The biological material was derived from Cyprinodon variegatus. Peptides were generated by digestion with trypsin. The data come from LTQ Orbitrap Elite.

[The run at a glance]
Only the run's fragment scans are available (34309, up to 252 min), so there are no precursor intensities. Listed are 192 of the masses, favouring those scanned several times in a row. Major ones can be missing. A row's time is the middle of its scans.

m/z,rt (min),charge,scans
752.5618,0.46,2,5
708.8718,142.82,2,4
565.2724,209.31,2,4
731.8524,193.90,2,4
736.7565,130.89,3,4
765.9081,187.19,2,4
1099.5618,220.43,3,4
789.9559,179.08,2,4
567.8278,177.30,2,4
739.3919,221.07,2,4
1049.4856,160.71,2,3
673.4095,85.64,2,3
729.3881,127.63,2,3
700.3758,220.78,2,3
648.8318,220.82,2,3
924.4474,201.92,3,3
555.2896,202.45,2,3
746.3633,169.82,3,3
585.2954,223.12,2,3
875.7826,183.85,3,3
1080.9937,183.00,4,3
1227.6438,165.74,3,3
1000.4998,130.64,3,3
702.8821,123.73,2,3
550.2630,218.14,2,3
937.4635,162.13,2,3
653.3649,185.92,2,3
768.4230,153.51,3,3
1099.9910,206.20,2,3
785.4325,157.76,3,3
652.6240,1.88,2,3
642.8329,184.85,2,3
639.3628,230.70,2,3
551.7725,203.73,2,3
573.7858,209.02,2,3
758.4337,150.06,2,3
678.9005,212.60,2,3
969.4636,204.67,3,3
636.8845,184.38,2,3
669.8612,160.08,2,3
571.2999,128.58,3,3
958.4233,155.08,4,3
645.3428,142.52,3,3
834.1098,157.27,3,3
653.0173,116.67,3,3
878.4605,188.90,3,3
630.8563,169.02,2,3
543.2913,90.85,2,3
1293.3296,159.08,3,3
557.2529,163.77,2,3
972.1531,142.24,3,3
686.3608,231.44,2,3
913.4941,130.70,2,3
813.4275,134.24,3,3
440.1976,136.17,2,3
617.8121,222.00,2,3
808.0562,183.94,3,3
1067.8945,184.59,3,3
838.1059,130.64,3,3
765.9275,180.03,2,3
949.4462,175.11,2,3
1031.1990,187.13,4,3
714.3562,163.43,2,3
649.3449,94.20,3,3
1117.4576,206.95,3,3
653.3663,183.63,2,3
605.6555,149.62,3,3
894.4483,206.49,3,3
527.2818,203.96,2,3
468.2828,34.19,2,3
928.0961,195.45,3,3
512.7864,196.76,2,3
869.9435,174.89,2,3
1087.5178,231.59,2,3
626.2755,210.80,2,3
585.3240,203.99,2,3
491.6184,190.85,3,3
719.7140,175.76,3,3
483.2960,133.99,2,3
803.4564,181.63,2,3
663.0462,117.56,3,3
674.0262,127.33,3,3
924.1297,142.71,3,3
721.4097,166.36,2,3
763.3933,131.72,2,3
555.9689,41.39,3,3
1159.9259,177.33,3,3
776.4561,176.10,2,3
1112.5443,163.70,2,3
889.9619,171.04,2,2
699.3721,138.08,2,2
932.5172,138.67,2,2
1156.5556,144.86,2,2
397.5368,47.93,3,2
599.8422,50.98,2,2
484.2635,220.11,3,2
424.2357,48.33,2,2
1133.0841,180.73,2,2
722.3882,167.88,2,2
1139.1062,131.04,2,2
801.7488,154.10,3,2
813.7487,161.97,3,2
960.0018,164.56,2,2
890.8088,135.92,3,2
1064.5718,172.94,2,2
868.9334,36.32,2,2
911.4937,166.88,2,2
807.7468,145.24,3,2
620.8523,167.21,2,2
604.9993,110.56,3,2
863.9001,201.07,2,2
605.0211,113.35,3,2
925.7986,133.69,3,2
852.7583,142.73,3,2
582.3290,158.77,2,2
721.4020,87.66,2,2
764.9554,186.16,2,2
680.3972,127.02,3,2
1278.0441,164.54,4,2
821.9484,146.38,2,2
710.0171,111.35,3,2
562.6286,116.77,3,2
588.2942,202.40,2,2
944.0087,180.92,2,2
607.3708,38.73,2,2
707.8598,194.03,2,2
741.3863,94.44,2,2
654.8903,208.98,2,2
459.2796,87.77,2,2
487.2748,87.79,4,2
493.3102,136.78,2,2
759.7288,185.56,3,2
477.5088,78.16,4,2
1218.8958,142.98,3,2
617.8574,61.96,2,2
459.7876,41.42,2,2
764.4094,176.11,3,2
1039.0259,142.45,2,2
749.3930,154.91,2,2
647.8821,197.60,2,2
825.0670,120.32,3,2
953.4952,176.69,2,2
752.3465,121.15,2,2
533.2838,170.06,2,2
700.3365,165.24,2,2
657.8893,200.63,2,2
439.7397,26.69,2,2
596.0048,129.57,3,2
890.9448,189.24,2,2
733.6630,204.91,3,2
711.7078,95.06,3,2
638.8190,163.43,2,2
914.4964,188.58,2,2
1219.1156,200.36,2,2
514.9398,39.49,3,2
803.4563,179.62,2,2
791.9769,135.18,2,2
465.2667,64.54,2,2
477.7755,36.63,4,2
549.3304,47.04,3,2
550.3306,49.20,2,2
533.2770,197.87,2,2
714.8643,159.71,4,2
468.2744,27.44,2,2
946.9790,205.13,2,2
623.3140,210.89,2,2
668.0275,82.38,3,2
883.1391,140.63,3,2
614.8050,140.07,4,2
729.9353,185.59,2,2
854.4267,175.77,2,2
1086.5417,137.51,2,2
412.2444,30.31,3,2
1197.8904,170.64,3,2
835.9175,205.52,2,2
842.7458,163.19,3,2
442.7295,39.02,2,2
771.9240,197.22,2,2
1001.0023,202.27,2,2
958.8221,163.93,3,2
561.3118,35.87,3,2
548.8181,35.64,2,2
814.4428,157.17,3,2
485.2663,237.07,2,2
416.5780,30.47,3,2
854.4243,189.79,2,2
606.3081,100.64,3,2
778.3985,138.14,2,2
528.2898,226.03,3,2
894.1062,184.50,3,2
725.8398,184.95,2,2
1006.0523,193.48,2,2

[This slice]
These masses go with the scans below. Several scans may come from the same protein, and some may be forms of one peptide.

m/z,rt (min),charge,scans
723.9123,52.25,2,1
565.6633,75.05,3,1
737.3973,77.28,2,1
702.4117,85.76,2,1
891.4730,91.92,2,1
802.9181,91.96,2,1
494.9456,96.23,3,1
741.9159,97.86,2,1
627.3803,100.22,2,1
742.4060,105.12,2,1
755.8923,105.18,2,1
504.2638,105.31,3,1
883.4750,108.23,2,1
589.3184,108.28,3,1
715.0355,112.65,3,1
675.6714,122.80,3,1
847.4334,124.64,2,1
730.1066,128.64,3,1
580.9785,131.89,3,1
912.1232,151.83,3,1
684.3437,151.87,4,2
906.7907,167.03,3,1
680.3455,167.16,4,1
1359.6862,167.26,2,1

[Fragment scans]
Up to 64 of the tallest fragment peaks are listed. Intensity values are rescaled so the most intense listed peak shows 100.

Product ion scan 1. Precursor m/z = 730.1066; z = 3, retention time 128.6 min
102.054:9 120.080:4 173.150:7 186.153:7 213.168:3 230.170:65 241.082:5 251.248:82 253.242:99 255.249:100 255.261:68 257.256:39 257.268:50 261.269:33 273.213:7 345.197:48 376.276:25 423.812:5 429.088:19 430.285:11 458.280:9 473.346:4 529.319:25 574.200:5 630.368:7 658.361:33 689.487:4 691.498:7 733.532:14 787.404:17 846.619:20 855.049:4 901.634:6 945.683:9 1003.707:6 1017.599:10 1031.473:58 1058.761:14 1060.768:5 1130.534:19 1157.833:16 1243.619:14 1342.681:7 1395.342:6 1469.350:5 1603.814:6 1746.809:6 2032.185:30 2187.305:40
Labelled peaks:
m/z 230.170: whole tag
m/z 1031.473: b7
m/z 345.197: b1
m/z 658.361: b4
m/z 376.276: y1
m/z 529.319: b3
m/z 846.619: y3
m/z 1130.534: b8
m/z 787.404: b5
m/z 1157.833: y6
m/z 733.532: y2
m/z 1058.761: y5
m/z 1243.619: b9
m/z 430.285: a2
m/z 945.683: y4
m/z 458.280: b2
m/z 102.054: E immonium
m/z 630.368: a4
m/z 1342.681: b10
m/z 423.812: y3²⁺
m/z 473.346: y4²⁺
Peptide: (+229.16)-DIAEEEDVLVLK(+229.16)K(+229.16)
ID confidence: confident

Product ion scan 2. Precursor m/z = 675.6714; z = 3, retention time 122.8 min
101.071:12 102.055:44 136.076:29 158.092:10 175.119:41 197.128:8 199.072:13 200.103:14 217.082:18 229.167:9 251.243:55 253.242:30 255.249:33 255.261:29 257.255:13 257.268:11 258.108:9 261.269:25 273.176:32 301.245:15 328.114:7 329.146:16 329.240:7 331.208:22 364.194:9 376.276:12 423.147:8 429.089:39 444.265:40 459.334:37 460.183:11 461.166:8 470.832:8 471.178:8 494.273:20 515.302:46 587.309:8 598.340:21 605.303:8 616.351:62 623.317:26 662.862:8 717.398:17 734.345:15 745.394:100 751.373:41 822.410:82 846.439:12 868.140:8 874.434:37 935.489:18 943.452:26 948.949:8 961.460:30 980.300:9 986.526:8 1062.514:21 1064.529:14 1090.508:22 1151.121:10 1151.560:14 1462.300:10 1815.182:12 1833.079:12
Labelled peaks:
m/z 745.394: b5
m/z 822.410: y7
m/z 616.351: b4
m/z 515.302: b3
m/z 102.055: E immonium
m/z 751.373: y6
m/z 175.119: y1
m/z 444.265: b2
m/z 874.434: b6
m/z 961.460: b7
m/z 136.076: Y immonium
m/z 623.317: y5
m/z 943.452: b7-H2O
m/z 1090.508: b8
m/z 331.208: y3
m/z 1062.514: a8
m/z 598.340: b4-H2O
m/z 494.273: y4
m/z 935.489: y8
m/z 217.082: int ES
m/z 717.398: a5
m/z 329.146: int AQE
m/z 734.345: y6-NH3
m/z 301.245: a1
m/z 1151.560: y10
m/z 200.103: int AQ
m/z 1064.529: y9
m/z 199.072: int ES-H2O
m/z 101.071: Q immonium
m/z 846.439: a6
m/z 158.092: y1-NH3
m/z 258.108: int QE
m/z 605.303: y5-H2O
m/z 329.240: b1
Peptide: (+229.16)-VDATEESELAQEYGVR
ID confidence: confident

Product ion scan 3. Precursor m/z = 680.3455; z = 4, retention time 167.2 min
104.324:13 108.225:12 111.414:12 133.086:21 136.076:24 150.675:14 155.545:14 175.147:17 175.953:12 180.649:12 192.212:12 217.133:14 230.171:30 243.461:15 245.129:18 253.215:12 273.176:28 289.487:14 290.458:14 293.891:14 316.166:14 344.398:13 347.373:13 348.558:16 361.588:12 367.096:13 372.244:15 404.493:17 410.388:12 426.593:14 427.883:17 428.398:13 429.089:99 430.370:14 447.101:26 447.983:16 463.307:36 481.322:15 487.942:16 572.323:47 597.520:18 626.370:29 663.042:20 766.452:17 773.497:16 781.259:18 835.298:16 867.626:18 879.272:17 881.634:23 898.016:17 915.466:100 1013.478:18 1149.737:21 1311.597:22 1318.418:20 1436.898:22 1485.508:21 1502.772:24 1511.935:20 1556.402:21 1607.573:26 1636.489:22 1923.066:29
Labelled peaks:
m/z 915.466: b7
m/z 572.323: b4
m/z 463.307: y2
m/z 230.171: whole tag
m/z 626.370: y3
m/z 136.076: Y immonium
m/z 372.244: b2
Peptide: (+229.16)-AAEAIDDIPFAMTSSDDIYSK(+229.16)
ID confidence: probable

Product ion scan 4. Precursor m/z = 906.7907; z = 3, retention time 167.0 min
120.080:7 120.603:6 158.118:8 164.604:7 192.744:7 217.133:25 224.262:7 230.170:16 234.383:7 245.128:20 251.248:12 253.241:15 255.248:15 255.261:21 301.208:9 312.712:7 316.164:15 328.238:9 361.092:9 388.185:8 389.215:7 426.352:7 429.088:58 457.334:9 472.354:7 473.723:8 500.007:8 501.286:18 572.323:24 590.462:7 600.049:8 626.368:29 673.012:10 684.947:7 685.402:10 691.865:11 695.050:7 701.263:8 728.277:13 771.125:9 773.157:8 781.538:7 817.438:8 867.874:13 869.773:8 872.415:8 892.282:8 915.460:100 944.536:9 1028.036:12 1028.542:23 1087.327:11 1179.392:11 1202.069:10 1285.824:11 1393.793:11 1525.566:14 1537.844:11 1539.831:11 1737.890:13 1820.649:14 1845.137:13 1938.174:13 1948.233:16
Same neutral mass as scan 3, at another charge and at about the same time. Shared peaks include that scan's b4, b7 and y3.
Labelled peaks:
m/z 915.460: b7
m/z 626.368: y3
m/z 572.323: b4
m/z 1028.542: b8
m/z 501.286: b3
m/z 230.170: whole tag
m/z 316.164: int PFA
m/z 685.402: b5
m/z 301.208: b1
m/z 120.080: F immonium
Peptide: (+229.16)-AAEAIDDIPFAMTSSDDIYSK(+229.16)
ID confidence: probable

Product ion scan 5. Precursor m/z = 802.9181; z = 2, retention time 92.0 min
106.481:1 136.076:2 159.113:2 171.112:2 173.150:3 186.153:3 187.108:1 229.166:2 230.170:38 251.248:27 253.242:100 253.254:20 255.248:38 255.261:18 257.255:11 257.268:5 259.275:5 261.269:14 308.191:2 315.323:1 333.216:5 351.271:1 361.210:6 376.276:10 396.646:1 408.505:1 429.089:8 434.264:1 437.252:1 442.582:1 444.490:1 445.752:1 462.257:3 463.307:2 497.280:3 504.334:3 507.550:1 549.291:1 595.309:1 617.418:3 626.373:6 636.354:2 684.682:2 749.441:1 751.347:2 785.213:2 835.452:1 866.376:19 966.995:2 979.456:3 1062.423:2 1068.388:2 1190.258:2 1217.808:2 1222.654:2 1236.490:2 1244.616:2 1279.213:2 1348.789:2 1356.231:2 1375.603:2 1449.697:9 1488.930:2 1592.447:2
Labelled peaks:
m/z 230.170: whole tag
m/z 866.376: b6
m/z 376.276: y1
m/z 361.210: b1
m/z 626.373: y3
m/z 333.216: a1
m/z 979.456: b7
m/z 462.257: b2
m/z 463.307: y2
m/z 136.076: Y immonium
m/z 751.347: b5
m/z 1244.616: y9
m/z 434.264: a2
m/z 549.291: b3
Peptide: (+229.16)-MTSSDDIYSK(+229.16)
ID confidence: confident

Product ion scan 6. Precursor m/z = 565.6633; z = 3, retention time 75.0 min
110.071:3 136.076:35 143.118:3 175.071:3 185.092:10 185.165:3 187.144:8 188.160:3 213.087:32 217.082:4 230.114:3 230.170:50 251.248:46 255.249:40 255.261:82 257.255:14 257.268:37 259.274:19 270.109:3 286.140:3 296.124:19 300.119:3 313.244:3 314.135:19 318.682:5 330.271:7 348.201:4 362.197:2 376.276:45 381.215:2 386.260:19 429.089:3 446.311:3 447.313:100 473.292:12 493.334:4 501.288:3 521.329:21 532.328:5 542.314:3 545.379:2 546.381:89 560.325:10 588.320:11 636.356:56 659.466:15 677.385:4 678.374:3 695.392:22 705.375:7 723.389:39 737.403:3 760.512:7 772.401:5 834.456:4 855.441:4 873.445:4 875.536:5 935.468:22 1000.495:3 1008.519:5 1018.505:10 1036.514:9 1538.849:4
Labelled peaks:
m/z 447.313: y2
m/z 546.381: y3
m/z 636.356: b3
m/z 230.170: whole tag
m/z 376.276: y1
m/z 723.389: b4
m/z 136.076: Y immonium
m/z 213.087: int PD
m/z 935.468: b6
m/z 695.392: a4
m/z 521.329: b2
m/z 296.124: int PDT-H2O
m/z 314.135: int PDT
m/z 659.466: y4
m/z 473.292: int K(+229.16)D
m/z 1018.505: b7-H2O
m/z 560.325: int K(+229.16)DS
m/z 185.092: int SP
m/z 1036.514: b7
m/z 760.512: y5
m/z 705.375: b4-H2O
m/z 318.682: b3²⁺
m/z 1008.519: a7
m/z 875.536: y6
m/z 217.082: int DT
m/z 493.334: a2
m/z 300.119: int DSP
m/z 542.314: int K(+229.16)DS-H2O
m/z 362.197: b4²⁺
Peptide: YK(+229.16)DSPDTIVAK(+229.16)
ID confidence: confident

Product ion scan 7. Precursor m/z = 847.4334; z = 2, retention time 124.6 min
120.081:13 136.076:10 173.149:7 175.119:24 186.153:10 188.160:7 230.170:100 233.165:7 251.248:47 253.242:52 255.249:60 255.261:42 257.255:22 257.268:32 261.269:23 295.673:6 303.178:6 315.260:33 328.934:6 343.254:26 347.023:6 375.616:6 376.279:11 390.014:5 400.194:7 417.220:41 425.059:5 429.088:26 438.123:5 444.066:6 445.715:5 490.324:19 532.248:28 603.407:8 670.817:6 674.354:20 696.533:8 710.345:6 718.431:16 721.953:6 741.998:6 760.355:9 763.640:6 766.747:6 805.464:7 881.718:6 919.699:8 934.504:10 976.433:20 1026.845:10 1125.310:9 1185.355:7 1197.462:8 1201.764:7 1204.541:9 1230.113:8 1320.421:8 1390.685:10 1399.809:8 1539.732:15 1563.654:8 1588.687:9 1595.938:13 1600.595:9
Labelled peaks:
m/z 230.170: whole tag
m/z 417.220: y3
m/z 315.260: a1
m/z 532.248: y4
m/z 343.254: b1
m/z 175.119: y1
m/z 976.433: y8
m/z 490.324: b2
m/z 718.431: b4
m/z 120.081: F immonium
m/z 934.504: b6
m/z 1204.541: y10
m/z 760.355: y6
m/z 603.407: b3
m/z 805.464: b5
m/z 400.194: y3-NH3
m/z 303.178: y2
Peptide: (+229.16)-IFIDSEIDDNQR
ID confidence: confident

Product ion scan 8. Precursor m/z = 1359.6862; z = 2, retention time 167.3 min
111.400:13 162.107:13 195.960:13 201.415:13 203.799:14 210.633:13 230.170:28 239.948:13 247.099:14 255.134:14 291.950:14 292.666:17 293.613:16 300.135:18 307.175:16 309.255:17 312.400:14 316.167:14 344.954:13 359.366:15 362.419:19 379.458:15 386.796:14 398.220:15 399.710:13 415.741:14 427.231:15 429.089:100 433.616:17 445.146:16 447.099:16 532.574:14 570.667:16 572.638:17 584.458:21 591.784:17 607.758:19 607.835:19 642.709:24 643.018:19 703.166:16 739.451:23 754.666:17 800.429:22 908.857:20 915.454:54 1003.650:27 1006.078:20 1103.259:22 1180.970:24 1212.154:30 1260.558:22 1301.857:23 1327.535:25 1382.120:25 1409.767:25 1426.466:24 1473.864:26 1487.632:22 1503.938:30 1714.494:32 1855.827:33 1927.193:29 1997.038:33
Labelled peaks:
m/z 915.454: b7
m/z 230.170: whole tag
m/z 739.451: y4
m/z 800.429: b6
Peptide: (+229.16)-AAEAIDDIPFAMTSSDDIYSK(+229.16)
ID confidence: possible

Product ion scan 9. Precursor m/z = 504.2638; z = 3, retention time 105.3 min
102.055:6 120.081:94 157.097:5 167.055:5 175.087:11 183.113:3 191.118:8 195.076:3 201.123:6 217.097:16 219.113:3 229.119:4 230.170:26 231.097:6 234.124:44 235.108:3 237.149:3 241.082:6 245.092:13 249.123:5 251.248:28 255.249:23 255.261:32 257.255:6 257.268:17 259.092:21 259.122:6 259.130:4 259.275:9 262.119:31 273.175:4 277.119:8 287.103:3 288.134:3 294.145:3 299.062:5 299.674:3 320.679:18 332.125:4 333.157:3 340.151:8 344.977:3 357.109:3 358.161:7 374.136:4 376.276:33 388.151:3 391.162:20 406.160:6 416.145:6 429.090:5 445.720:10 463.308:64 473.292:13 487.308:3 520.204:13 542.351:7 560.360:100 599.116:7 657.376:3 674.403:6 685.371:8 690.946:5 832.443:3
Labelled peaks:
m/z 560.360: y3
m/z 120.081: F immonium
m/z 463.308: y2
m/z 234.124: a2
m/z 376.276: y1
m/z 262.119: b2
m/z 230.170: whole tag
m/z 259.092: int EE
m/z 391.162: b3
m/z 520.204: b4
m/z 245.092: b2-NH3
m/z 191.118: int AF-CO
m/z 277.119: int FE
m/z 340.151: int EEV-H2O
m/z 542.351: y3-H2O
m/z 358.161: int EEV
m/z 674.403: y4
m/z 241.082: int EE-H2O
m/z 102.055: E immonium
m/z 231.097: int EE-CO
m/z 201.123: int EV-CO
m/z 406.160: int FEE
m/z 249.123: int FE-CO
m/z 229.119: int EV
m/z 374.136: b3-NH3
m/z 219.113: int AF
m/z 657.376: y4-NH3
m/z 333.157: int AFN
m/z 388.151: int FEE-H2O
Peptide: NFEEVAFNPSK(+229.16)
ID confidence: confident

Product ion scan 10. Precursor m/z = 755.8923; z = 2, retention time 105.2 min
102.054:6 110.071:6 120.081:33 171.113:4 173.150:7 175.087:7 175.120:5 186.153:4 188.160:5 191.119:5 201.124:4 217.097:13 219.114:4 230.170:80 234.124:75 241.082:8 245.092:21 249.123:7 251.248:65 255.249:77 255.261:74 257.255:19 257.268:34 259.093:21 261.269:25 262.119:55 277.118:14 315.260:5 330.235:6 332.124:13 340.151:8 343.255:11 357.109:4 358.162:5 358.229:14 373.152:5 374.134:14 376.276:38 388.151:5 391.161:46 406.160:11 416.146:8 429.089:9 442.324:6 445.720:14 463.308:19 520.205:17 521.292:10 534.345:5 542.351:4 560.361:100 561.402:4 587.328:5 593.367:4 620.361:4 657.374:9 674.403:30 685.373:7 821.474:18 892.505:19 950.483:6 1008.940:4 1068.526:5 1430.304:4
Same neutral mass as scan 9, at another charge and at about the same time. Shared peaks include that scan's b2, b3, b4, y1, y2, y3 and y4.
Labelled peaks:
m/z 560.361: y3
m/z 230.170: whole tag
m/z 234.124: a2
m/z 262.119: b2
m/z 391.161: b3
m/z 376.276: y1
m/z 120.081: F immonium
m/z 674.403: y4
m/z 259.093: int EE
m/z 245.092: b2-NH3
m/z 463.308: y2
m/z 892.505: y6
m/z 821.474: y5
m/z 520.205: b4
m/z 277.118: int FE
m/z 374.134: b3-NH3
m/z 406.160: int FEE
m/z 657.374: y4-NH3
m/z 241.082: int EE-H2O
m/z 340.151: int EEV-H2O
m/z 249.123: int FE-CO
m/z 102.054: E immonium
m/z 388.151: int FEE-H2O
m/z 191.119: int AF-CO
m/z 358.162: int EEV
m/z 373.152: b3-H2O
m/z 219.114: int AF
m/z 542.351: y3-H2O
m/z 171.113: int VA
Peptide: NFEEVAFNPSK(+229.16)
ID confidence: confident

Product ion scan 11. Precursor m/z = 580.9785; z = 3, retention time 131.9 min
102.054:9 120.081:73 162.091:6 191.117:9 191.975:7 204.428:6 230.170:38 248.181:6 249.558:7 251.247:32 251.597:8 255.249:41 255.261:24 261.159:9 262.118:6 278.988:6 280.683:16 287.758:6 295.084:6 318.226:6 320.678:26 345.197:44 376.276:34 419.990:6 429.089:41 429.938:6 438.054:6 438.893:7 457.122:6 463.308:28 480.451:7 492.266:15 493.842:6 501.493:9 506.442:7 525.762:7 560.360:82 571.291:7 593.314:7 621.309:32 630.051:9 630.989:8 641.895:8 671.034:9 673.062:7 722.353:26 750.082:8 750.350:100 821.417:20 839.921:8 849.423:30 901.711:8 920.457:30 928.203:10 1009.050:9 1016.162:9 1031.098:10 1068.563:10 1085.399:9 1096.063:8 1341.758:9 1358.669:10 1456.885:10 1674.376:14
Against scan 10, the neutral mass is about 230.14 Da heavier. Recurring here: scan 10's y1, y2 and y3. Moved by the same mass: scan 10's b2 to 492.266, b3 to 621.309, b4 to 750.350.
Labelled peaks:
m/z 750.350: b4
m/z 560.360: y3
m/z 120.081: F immonium
m/z 345.197: b1
m/z 230.170: whole tag
m/z 376.276: y1
m/z 621.309: b3
m/z 849.423: b5
m/z 920.457: b6
m/z 463.308: y2
m/z 722.353: a4
m/z 280.683: y3²⁺
m/z 492.266: b2
m/z 102.054: E immonium
m/z 593.314: a3
m/z 262.118: int FN
Peptide: (+229.16)-N(+0.98)FEEVAFNPSK(+229.16)
ID confidence: confident

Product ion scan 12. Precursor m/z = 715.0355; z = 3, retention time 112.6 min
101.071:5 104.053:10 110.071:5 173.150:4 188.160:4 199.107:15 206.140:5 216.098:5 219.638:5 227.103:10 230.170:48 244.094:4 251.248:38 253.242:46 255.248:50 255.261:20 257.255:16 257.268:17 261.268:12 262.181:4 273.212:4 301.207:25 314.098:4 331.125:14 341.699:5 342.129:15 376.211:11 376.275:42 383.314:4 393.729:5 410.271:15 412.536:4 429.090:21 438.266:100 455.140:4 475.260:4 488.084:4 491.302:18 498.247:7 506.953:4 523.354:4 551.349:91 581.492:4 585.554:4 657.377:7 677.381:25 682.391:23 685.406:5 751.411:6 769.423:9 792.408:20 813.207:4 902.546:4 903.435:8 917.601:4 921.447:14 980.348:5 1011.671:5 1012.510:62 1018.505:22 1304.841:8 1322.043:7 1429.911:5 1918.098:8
Labelled peaks:
m/z 438.266: b2
m/z 551.349: b3
m/z 1012.510: b7
m/z 230.170: whole tag
m/z 376.275: y1
m/z 301.207: b1
m/z 677.381: y3
m/z 682.391: b4
m/z 1018.505: y6
m/z 792.408: y4
m/z 491.302: y2
m/z 410.271: a2
m/z 342.129: int PED
m/z 199.107: int PE-CO
m/z 921.447: y5
m/z 331.125: int SQD
m/z 376.211: b5-H2O²⁺
m/z 227.103: int PE
m/z 104.053: M immonium
m/z 769.423: b5
m/z 903.435: y5-H2O
m/z 498.247: b7-NH3²⁺
m/z 751.411: b5-H2O
m/z 101.071: Q immonium
m/z 216.098: int SQ
m/z 110.071: H immonium
m/z 341.699: b4²⁺
m/z 219.638: b2²⁺
m/z 244.094: int QD
m/z 523.354: a3
m/z 273.212: a1
Peptide: (+229.16)-AHLMSQDIPEDWDK(+229.16)
ID confidence: confident

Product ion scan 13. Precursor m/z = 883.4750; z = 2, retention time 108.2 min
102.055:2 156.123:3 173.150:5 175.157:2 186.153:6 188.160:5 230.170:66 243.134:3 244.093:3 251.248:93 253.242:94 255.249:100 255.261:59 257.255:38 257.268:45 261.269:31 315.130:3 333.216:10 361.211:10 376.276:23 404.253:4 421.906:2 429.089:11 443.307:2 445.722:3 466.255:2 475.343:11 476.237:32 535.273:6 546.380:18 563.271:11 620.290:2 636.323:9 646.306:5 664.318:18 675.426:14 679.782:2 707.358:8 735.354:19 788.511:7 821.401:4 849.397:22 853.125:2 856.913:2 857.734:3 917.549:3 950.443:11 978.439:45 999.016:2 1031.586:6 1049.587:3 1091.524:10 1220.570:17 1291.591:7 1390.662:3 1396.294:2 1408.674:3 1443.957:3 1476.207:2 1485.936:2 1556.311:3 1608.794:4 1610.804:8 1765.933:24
Labelled peaks:
m/z 230.170: whole tag
m/z 978.439: b7
m/z 476.237: b2
m/z 1765.933: prec
m/z 376.276: y1
m/z 849.397: b6
m/z 735.354: b5
m/z 664.318: b4
m/z 546.380: y3
m/z 1220.570: b9
m/z 675.426: y4
m/z 475.343: y2
m/z 950.443: a7
m/z 563.271: b3
m/z 1091.524: b8
m/z 333.216: a1
m/z 361.211: b1
m/z 636.323: a4
m/z 707.358: a5
m/z 1291.591: b10
m/z 788.511: y5
m/z 535.273: a3
m/z 1031.586: y7
m/z 646.306: b4-H2O
m/z 821.401: a6
m/z 315.130: int ANE
m/z 917.549: y6
m/z 1390.662: b11
m/z 102.055: E immonium
Peptide: (+229.16)-MDSTANEIEAVK(+229.16)
ID confidence: confident

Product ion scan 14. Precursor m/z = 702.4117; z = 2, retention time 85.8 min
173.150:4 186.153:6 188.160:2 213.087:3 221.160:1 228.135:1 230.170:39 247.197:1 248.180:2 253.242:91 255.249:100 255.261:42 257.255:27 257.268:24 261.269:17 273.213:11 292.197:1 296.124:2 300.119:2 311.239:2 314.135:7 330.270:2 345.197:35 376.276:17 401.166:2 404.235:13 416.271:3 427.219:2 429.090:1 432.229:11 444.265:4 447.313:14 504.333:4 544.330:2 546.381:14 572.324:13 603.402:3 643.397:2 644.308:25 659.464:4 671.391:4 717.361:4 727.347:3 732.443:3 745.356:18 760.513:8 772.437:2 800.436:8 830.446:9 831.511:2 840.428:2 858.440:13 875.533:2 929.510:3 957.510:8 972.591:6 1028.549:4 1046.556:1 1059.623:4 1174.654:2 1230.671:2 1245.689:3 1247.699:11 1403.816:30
Against scan 6, the neutral mass is about 291.16 Da lighter. Recurring here: scan 6's y1, y2, y3, y4, y5 and y6. Shifted by that mass: that scan's b3 to 345.197 (b1 here), b4 to 432.229 (b2 here), b6 to 644.308 (b4 here), b7 to 745.356 (b5 here).
Labelled peaks:
m/z 230.170: whole tag
m/z 345.197: b1
m/z 1403.816: prec
m/z 644.308: b4
m/z 745.356: b5
m/z 376.276: y1
m/z 447.313: y2
m/z 546.381: y3
m/z 404.235: a2
m/z 858.440: b6
m/z 432.229: b2
m/z 830.446: a6
m/z 957.510: b7
m/z 760.513: y5
m/z 314.135: int PDT
m/z 972.591: y7
m/z 717.361: a5
m/z 659.464: y4
m/z 1059.623: y8
m/z 1028.549: b8
m/z 929.510: a7
m/z 727.347: b5-H2O
m/z 401.166: int SPDT
m/z 875.533: y6
m/z 840.428: b6-H2O
m/z 296.124: int PDT-H2O
m/z 427.219: int PDTI
m/z 300.119: int SPD
Peptide: (+229.16)-DSPDTIVAK(+229.16)
ID confidence: confident

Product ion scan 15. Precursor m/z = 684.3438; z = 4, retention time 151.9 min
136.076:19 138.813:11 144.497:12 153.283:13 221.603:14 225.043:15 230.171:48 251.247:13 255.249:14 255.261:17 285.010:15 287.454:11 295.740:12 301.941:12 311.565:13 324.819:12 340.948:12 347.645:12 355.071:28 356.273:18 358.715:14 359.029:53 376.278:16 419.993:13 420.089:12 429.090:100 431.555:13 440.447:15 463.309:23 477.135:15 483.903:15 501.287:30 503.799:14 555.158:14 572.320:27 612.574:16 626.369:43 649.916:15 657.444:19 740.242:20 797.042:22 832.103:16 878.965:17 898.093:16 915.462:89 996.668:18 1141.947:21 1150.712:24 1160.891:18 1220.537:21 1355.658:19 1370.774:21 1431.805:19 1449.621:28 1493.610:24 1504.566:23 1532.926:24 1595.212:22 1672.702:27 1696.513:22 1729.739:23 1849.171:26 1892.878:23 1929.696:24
Compared with scan 3, this peptide measures about 15.99 Da heavier. Recurring here: scan 3's b4, b7, y2 and y3.
Labelled peaks:
m/z 915.462: b7
m/z 230.171: whole tag
m/z 626.369: y3
m/z 501.287: b3
m/z 572.320: b4
m/z 463.309: y2
m/z 136.076: Y immonium
m/z 376.278: y1
Peptide: (+229.16)-AAEAIDDIPFAM(+15.99)TSSDDIYSK(+229.16)
ID confidence: probable

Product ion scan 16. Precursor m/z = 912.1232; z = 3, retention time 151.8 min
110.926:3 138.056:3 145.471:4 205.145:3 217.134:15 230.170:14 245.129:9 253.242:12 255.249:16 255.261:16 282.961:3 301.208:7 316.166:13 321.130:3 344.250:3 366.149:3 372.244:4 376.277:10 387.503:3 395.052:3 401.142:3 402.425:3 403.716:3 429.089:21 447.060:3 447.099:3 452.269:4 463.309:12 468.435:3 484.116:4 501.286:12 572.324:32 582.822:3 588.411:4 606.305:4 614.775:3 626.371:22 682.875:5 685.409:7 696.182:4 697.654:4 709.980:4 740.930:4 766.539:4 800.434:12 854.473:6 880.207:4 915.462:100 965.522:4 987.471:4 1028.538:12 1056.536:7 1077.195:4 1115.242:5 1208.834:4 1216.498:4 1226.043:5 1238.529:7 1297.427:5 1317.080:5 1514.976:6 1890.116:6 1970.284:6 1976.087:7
The same neutral mass as scan 15, at another charge and at about the same time. Recurring here: that scan's b3, b4, b7, y1, y2 and y3.
Labelled peaks:
m/z 915.462: b7
m/z 572.324: b4
m/z 626.371: y3
m/z 217.134: int PF-CO
m/z 230.170: whole tag
m/z 316.166: int PFA
m/z 800.434: b6
m/z 1028.538: b8
m/z 501.286: b3
m/z 463.309: y2
m/z 376.277: y1
m/z 245.129: int PF
m/z 685.409: b5
m/z 1056.536: y7
m/z 301.208: b1
m/z 854.473: y5
m/z 372.244: b2
m/z 366.149: int FAM(+15.99)
m/z 344.250: a2
Peptide: (+229.16)-AAEAIDDIPFAM(+15.99)TSSDDIYSK(+229.16)
ID confidence: confident

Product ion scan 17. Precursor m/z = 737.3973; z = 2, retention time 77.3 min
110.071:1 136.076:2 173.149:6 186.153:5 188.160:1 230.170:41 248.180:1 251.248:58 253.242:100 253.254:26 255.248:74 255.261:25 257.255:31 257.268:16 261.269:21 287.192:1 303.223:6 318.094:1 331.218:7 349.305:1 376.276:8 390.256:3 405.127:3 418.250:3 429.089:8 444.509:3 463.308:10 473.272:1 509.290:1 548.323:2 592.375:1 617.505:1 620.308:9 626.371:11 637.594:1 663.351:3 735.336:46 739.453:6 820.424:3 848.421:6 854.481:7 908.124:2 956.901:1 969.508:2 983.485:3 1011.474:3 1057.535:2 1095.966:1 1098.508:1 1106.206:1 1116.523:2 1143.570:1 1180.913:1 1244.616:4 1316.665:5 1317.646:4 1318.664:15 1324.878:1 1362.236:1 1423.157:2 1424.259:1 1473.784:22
Against scan 5, the neutral mass is about 131.04 Da lighter. Recurring here: scan 5's y1, y2 and y3. Moved by the same mass: scan 5's b2 to 331.218 (b1 here), b3 to 418.250 (b2 here), b5 to 620.308 (b4 here), b6 to 735.336 (b5 here), b7 to 848.421 (b6 here).
Labelled peaks:
m/z 735.336: b5
m/z 230.170: whole tag
m/z 1473.784: prec
m/z 626.371: y3
m/z 463.308: y2
m/z 620.308: b4
m/z 376.276: y1
m/z 331.218: b1
m/z 854.481: y5
m/z 848.421: b6
m/z 739.453: y4
m/z 303.223: a1
m/z 1011.474: b7
m/z 405.127: int SSDD
m/z 390.256: a2
m/z 820.424: a6
m/z 418.250: b2
m/z 983.485: a7
m/z 969.508: y6
m/z 136.076: Y immonium
m/z 1143.570: y8
m/z 1098.508: b8
m/z 318.094: int SDD
Peptide: (+229.16)-TSSDDIYSK(+229.16)
ID confidence: confident

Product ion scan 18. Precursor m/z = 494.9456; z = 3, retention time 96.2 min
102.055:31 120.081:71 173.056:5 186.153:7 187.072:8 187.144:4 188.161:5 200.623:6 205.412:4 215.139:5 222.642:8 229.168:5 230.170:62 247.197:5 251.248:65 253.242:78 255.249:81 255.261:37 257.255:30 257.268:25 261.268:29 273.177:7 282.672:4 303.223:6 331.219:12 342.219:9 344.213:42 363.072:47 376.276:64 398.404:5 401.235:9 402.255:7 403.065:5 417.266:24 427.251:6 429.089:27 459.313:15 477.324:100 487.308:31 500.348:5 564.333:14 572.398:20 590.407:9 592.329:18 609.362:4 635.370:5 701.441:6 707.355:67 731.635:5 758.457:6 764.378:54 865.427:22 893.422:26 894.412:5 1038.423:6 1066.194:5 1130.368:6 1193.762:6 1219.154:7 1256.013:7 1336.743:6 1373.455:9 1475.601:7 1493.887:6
Labelled peaks:
m/z 477.324: y2
m/z 120.081: F immonium
m/z 707.355: b4
m/z 376.276: y1
m/z 230.170: whole tag
m/z 764.378: b5
m/z 344.213: b1
m/z 102.055: E immonium
m/z 893.422: b6
m/z 417.266: a2
m/z 865.427: a6
m/z 572.398: y3-H2O
m/z 592.329: b3
m/z 459.313: y2-H2O
m/z 564.333: a3
m/z 590.407: y3
m/z 187.072: int GE
m/z 758.457: y5-H2O
m/z 427.251: b2-H2O
m/z 701.441: y4-H2O
m/z 215.139: int LT
m/z 173.056: int DG
m/z 187.144: int LT-CO
Peptide: (+229.16)-NTFDGELTK(+229.16)
ID confidence: confident

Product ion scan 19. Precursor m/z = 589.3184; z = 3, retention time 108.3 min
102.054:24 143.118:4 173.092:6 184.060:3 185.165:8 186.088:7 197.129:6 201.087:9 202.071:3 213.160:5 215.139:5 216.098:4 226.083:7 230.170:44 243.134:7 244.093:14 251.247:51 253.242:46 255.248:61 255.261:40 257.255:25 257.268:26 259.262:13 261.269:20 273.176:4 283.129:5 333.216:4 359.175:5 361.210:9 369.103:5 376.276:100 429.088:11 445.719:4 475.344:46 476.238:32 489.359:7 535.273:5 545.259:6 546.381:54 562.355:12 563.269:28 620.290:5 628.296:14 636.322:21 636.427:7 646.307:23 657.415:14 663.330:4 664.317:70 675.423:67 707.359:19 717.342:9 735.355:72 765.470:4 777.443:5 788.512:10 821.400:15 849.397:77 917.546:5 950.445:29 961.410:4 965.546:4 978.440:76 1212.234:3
The same neutral mass as scan 13, in a different charge state and at about the same time. Shared peaks include scan 13's b6, b7, y1, y2, y3, y4, y5 and y6.
Labelled peaks:
m/z 376.276: y1
m/z 849.397: b6
m/z 978.440: b7
m/z 735.355: b5
m/z 664.317: b4
m/z 675.423: y4
m/z 546.381: y3
m/z 475.344: y2
m/z 230.170: whole tag
m/z 476.238: b2
m/z 950.445: a7
m/z 563.269: b3
m/z 102.054: E immonium
m/z 646.307: b4-H2O
m/z 636.322: a4
m/z 707.359: a5
m/z 821.400: a6
m/z 657.415: y4-H2O
m/z 244.093: int NE
m/z 788.512: y5
m/z 361.210: b1
m/z 201.087: int EA
m/z 717.342: b5-H2O
m/z 226.083: int NE-H2O
m/z 243.134: int EI
m/z 186.088: int AN
m/z 545.259: b3-H2O
m/z 173.092: int TA
m/z 215.139: int EI-CO
m/z 535.273: a3
m/z 917.546: y6
m/z 333.216: a1
m/z 216.098: int NE-CO
m/z 961.410: b7-NH3
Peptide: (+229.16)-MDSTANEIEAVK(+229.16)
ID confidence: confident

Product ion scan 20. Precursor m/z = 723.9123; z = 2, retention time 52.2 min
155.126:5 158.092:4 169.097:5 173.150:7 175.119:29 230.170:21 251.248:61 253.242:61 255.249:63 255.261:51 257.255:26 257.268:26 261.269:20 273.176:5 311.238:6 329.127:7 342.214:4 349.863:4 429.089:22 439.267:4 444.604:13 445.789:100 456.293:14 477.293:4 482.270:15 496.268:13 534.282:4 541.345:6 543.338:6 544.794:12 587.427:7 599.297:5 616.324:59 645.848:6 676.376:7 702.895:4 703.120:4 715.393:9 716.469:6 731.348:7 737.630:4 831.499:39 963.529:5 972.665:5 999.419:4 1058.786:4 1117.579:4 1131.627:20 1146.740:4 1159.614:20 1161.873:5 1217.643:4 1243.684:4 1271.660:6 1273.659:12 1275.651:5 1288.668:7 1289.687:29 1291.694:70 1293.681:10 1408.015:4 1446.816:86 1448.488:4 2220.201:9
Labelled peaks:
m/z 1446.816: prec
m/z 616.324: y5
m/z 831.499: b3
m/z 175.119: y1
m/z 230.170: whole tag
m/z 1159.614: b6
m/z 1131.627: a6
m/z 456.293: y4
m/z 496.268: b4²⁺
m/z 544.794: b5²⁺
m/z 715.393: prec-NH3²⁺
m/z 587.427: b1
m/z 731.348: y6
m/z 329.127: int C(+57.02)PA
m/z 716.469: b2
m/z 599.297: y5-NH3
m/z 342.214: y3-NH3
m/z 158.092: y1-NH3
m/z 439.267: y4-NH3
Peptide: (+229.16)-K(+229.16)EDC(+57.02)PAIR
ID confidence: confident

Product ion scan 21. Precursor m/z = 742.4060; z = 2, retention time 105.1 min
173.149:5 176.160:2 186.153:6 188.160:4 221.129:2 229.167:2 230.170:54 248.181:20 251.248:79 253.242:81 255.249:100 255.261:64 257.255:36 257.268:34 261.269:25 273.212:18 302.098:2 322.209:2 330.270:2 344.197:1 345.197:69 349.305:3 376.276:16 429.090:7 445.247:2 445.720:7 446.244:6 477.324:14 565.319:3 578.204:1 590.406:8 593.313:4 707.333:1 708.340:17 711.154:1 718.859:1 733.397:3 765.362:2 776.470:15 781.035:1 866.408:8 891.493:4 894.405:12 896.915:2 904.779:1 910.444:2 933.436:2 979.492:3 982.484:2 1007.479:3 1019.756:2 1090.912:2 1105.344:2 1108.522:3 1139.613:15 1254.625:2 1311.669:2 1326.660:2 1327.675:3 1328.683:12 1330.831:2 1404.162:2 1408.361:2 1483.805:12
Against scan 18, the neutral mass is about 0.98 Da heavier. Recurring here: scan 18's y1, y2 and y3. Moved by the same mass: that scan's b1 to 345.197, b3 to 593.313, b4 to 708.340, b5 to 765.362, b6 to 894.405.
Labelled peaks:
m/z 345.197: b1
m/z 230.170: whole tag
m/z 708.340: b4
m/z 376.276: y1
m/z 776.470: y5
m/z 1139.613: y8
m/z 477.324: y2
m/z 894.405: b6
m/z 1483.805: prec
m/z 866.408: a6
m/z 590.406: y3
m/z 446.244: b2
m/z 891.493: y6
m/z 593.313: b3
m/z 1007.479: b7
m/z 565.319: a3
m/z 733.397: prec-H2O²⁺
m/z 979.492: a7
m/z 765.362: b5
m/z 302.098: int DGE
Peptide: (+229.16)-N(+0.98)TFDGELTK(+229.16)
ID confidence: confident

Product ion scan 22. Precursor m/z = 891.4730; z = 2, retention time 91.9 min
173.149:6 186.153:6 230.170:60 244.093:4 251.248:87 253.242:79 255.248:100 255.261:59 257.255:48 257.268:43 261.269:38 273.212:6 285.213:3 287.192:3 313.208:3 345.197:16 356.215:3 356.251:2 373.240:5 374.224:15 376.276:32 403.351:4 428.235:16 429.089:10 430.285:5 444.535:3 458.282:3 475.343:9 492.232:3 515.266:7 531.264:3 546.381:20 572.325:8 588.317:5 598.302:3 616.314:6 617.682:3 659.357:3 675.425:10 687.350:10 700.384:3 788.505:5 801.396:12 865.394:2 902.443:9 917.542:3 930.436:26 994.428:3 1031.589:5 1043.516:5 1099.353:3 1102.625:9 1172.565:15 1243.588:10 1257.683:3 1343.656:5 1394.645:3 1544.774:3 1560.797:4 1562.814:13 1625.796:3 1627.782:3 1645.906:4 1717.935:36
Against scan 13, the neutral mass is about 16.00 Da heavier. Recurring here: scan 13's y1, y2, y3, y4, y5, y6 and y7. Moved by the same mass: scan 13's b2 to 492.232, b6 to 865.394, b7 to 994.428.
Labelled peaks:
m/z 230.170: whole tag
m/z 376.276: y1
m/z 930.436: b7-CH4SO
m/z 546.381: y3
m/z 428.235: b2-CH4SO
m/z 1172.565: b9-CH4SO
m/z 801.396: b6-CH4SO
m/z 687.350: b5-CH4SO
m/z 675.425: y4
m/z 475.343: y2
m/z 1102.625: y8
m/z 515.266: b3-CH4SO
m/z 616.314: b4-CH4SO
m/z 1031.589: y7
m/z 788.505: y5
m/z 1043.516: b8-CH4SO
m/z 492.232: b2
m/z 994.428: b7
m/z 917.542: y6
m/z 865.394: b6
Peptide: (+229.16)-M(+15.99)DSTANEIEAVK(+229.16)
ID confidence: probable

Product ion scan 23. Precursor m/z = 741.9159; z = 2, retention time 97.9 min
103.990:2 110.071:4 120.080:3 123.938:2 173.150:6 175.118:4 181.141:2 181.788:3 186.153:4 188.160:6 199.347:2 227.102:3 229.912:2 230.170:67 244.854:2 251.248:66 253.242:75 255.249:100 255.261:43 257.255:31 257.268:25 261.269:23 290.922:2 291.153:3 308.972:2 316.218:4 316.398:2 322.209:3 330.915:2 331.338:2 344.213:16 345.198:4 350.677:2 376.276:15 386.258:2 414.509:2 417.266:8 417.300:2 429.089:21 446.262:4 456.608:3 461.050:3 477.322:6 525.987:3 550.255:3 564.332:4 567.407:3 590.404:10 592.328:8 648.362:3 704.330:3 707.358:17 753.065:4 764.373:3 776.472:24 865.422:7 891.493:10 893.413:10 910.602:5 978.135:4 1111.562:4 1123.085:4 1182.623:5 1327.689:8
Same neutral mass as scan 18, in a different charge state, but 2 min later. The peaks in common include that scan's b1, b3, b4, b5, b6, y1, y2 and y3.
Labelled peaks:
m/z 230.170: whole tag
m/z 776.472: y5
m/z 707.358: b4
m/z 344.213: b1
m/z 376.276: y1
m/z 893.413: b6
m/z 891.493: y6
m/z 590.404: y3
m/z 592.328: b3
m/z 417.266: a2
m/z 865.422: a6
m/z 477.322: y2
m/z 564.332: a3
m/z 316.218: a1
m/z 764.373: b5
m/z 120.080: F immonium
Peptide: (+229.16)-NTFDGELTK(+229.16)
ID confidence: confident

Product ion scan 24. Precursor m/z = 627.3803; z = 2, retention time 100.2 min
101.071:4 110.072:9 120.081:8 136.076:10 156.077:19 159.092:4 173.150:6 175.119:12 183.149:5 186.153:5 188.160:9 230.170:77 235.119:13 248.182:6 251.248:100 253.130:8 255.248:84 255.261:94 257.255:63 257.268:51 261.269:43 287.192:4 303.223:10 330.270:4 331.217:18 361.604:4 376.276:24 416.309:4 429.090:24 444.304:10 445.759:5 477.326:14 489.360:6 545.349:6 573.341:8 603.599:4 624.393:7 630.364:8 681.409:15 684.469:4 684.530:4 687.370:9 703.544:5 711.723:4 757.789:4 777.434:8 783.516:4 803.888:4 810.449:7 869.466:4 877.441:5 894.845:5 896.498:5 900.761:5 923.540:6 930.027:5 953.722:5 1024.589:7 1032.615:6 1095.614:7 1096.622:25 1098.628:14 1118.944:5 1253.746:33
Labelled peaks:
m/z 230.170: whole tag
m/z 1253.746: prec
m/z 376.276: y1
m/z 331.217: b1
m/z 681.409: y4
m/z 477.326: y2
m/z 303.223: a1
m/z 444.304: b2
m/z 573.341: b3
m/z 120.081: F immonium
m/z 630.364: b4
m/z 777.434: b5
m/z 810.449: y5
m/z 624.393: y3
m/z 545.349: a3
m/z 923.540: y6
m/z 416.309: a2
Peptide: (+229.16)-TLEGFTK(+229.16)
ID confidence: confident

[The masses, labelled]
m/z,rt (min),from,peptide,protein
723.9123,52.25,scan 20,(+229.16)-K(+229.16)EDC(+57.02)PAIR,Protein disulfide-isomerase (A0A3Q2CL87)
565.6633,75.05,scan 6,YK(+229.16)DSPDTIVAK(+229.16),Protein disulfide-isomerase (A0A3Q2CL87)
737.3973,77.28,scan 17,(+229.16)-TSSDDIYSK(+229.16),Protein disulfide-isomerase (A0A3Q2CL87)
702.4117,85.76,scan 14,(+229.16)-DSPDTIVAK(+229.16),Protein disulfide-isomerase (A0A3Q2CL87)
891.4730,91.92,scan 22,(+229.16)-M(+15.99)DSTANEIEAVK(+229.16),Protein disulfide-isomerase (A0A3Q2CL87)
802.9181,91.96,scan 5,(+229.16)-MTSSDDIYSK(+229.16),Protein disulfide-isomerase (A0A3Q2CL87)
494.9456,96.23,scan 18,(+229.16)-NTFDGELTK(+229.16),Protein disulfide-isomerase (A0A3Q2CL87)
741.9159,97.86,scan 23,(+229.16)-NTFDGELTK(+229.16),Protein disulfide-isomerase (A0A3Q2CL87)
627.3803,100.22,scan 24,(+229.16)-TLEGFTK(+229.16),Protein disulfide-isomerase (A0A3Q2CL87)
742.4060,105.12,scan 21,(+229.16)-N(+0.98)TFDGELTK(+229.16),Protein disulfide-isomerase (A0A3Q2CL87)
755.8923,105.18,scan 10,NFEEVAFNPSK(+229.16),Protein disulfide-isomerase (A0A3Q2CL87)
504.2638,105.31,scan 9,NFEEVAFNPSK(+229.16),Protein disulfide-isomerase (A0A3Q2CL87)
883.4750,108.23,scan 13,(+229.16)-MDSTANEIEAVK(+229.16),Protein disulfide-isomerase (A0A3Q2CL87)
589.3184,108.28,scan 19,(+229.16)-MDSTANEIEAVK(+229.16),Protein disulfide-isomerase (A0A3Q2CL87)
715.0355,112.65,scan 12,(+229.16)-AHLMSQDIPEDWDK(+229.16),Protein disulfide-isomerase (A0A3Q2CL87)
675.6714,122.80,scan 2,(+229.16)-VDATEESELAQEYGVR,Protein disulfide-isomerase (A0A3Q2CL87)
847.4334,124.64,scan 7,(+229.16)-IFIDSEIDDNQR,Protein disulfide-isomerase (A0A3Q2CL87)
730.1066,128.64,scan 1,(+229.16)-DIAEEEDVLVLK(+229.16)K(+229.16),Protein disulfide-isomerase (A0A3Q2CL87)
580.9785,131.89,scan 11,(+229.16)-N(+0.98)FEEVAFNPSK(+229.16),Protein disulfide-isomerase (A0A3Q2CL87)
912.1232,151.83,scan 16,(+229.16)-AAEAIDDIPFAM(+15.99)TSSDDIYSK(+229.16),Protein disulfide-isomerase (A0A3Q2CL87)
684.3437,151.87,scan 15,(+229.16)-AAEAIDDIPFAM(+15.99)TSSDDIYSK(+229.16),Protein disulfide-isomerase (A0A3Q2CL87)
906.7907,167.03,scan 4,(+229.16)-AAEAIDDIPFAMTSSDDIYSK(+229.16),Protein disulfide-isomerase (A0A3Q2CL87)
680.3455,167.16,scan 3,(+229.16)-AAEAIDDIPFAMTSSDDIYSK(+229.16),Protein disulfide-isomerase (A0A3Q2CL87)
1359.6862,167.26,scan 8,(+229.16)-AAEAIDDIPFAMTSSDDIYSK(+229.16) (uncertain),"Protein disulfide-isomerase (A0A3Q2CL87), if the peptide is right"

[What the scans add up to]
- Scans 1, 2, 3, 4, 5, 6, 7, 9, 10, 11, 12, 13, 14, 15, 16, 17, 18, 19, 20, 21, 22, 23 and 24: 14 peptides of Protein disulfide-isomerase (A0A3Q2CL87). These scans cover residues 18-30, 81-96, 174-194, 213-221, 288-299, 308-315, 352-365, 375-385, 413-435 and 461-467 of its 512 residues. Scan 8 may belong here too.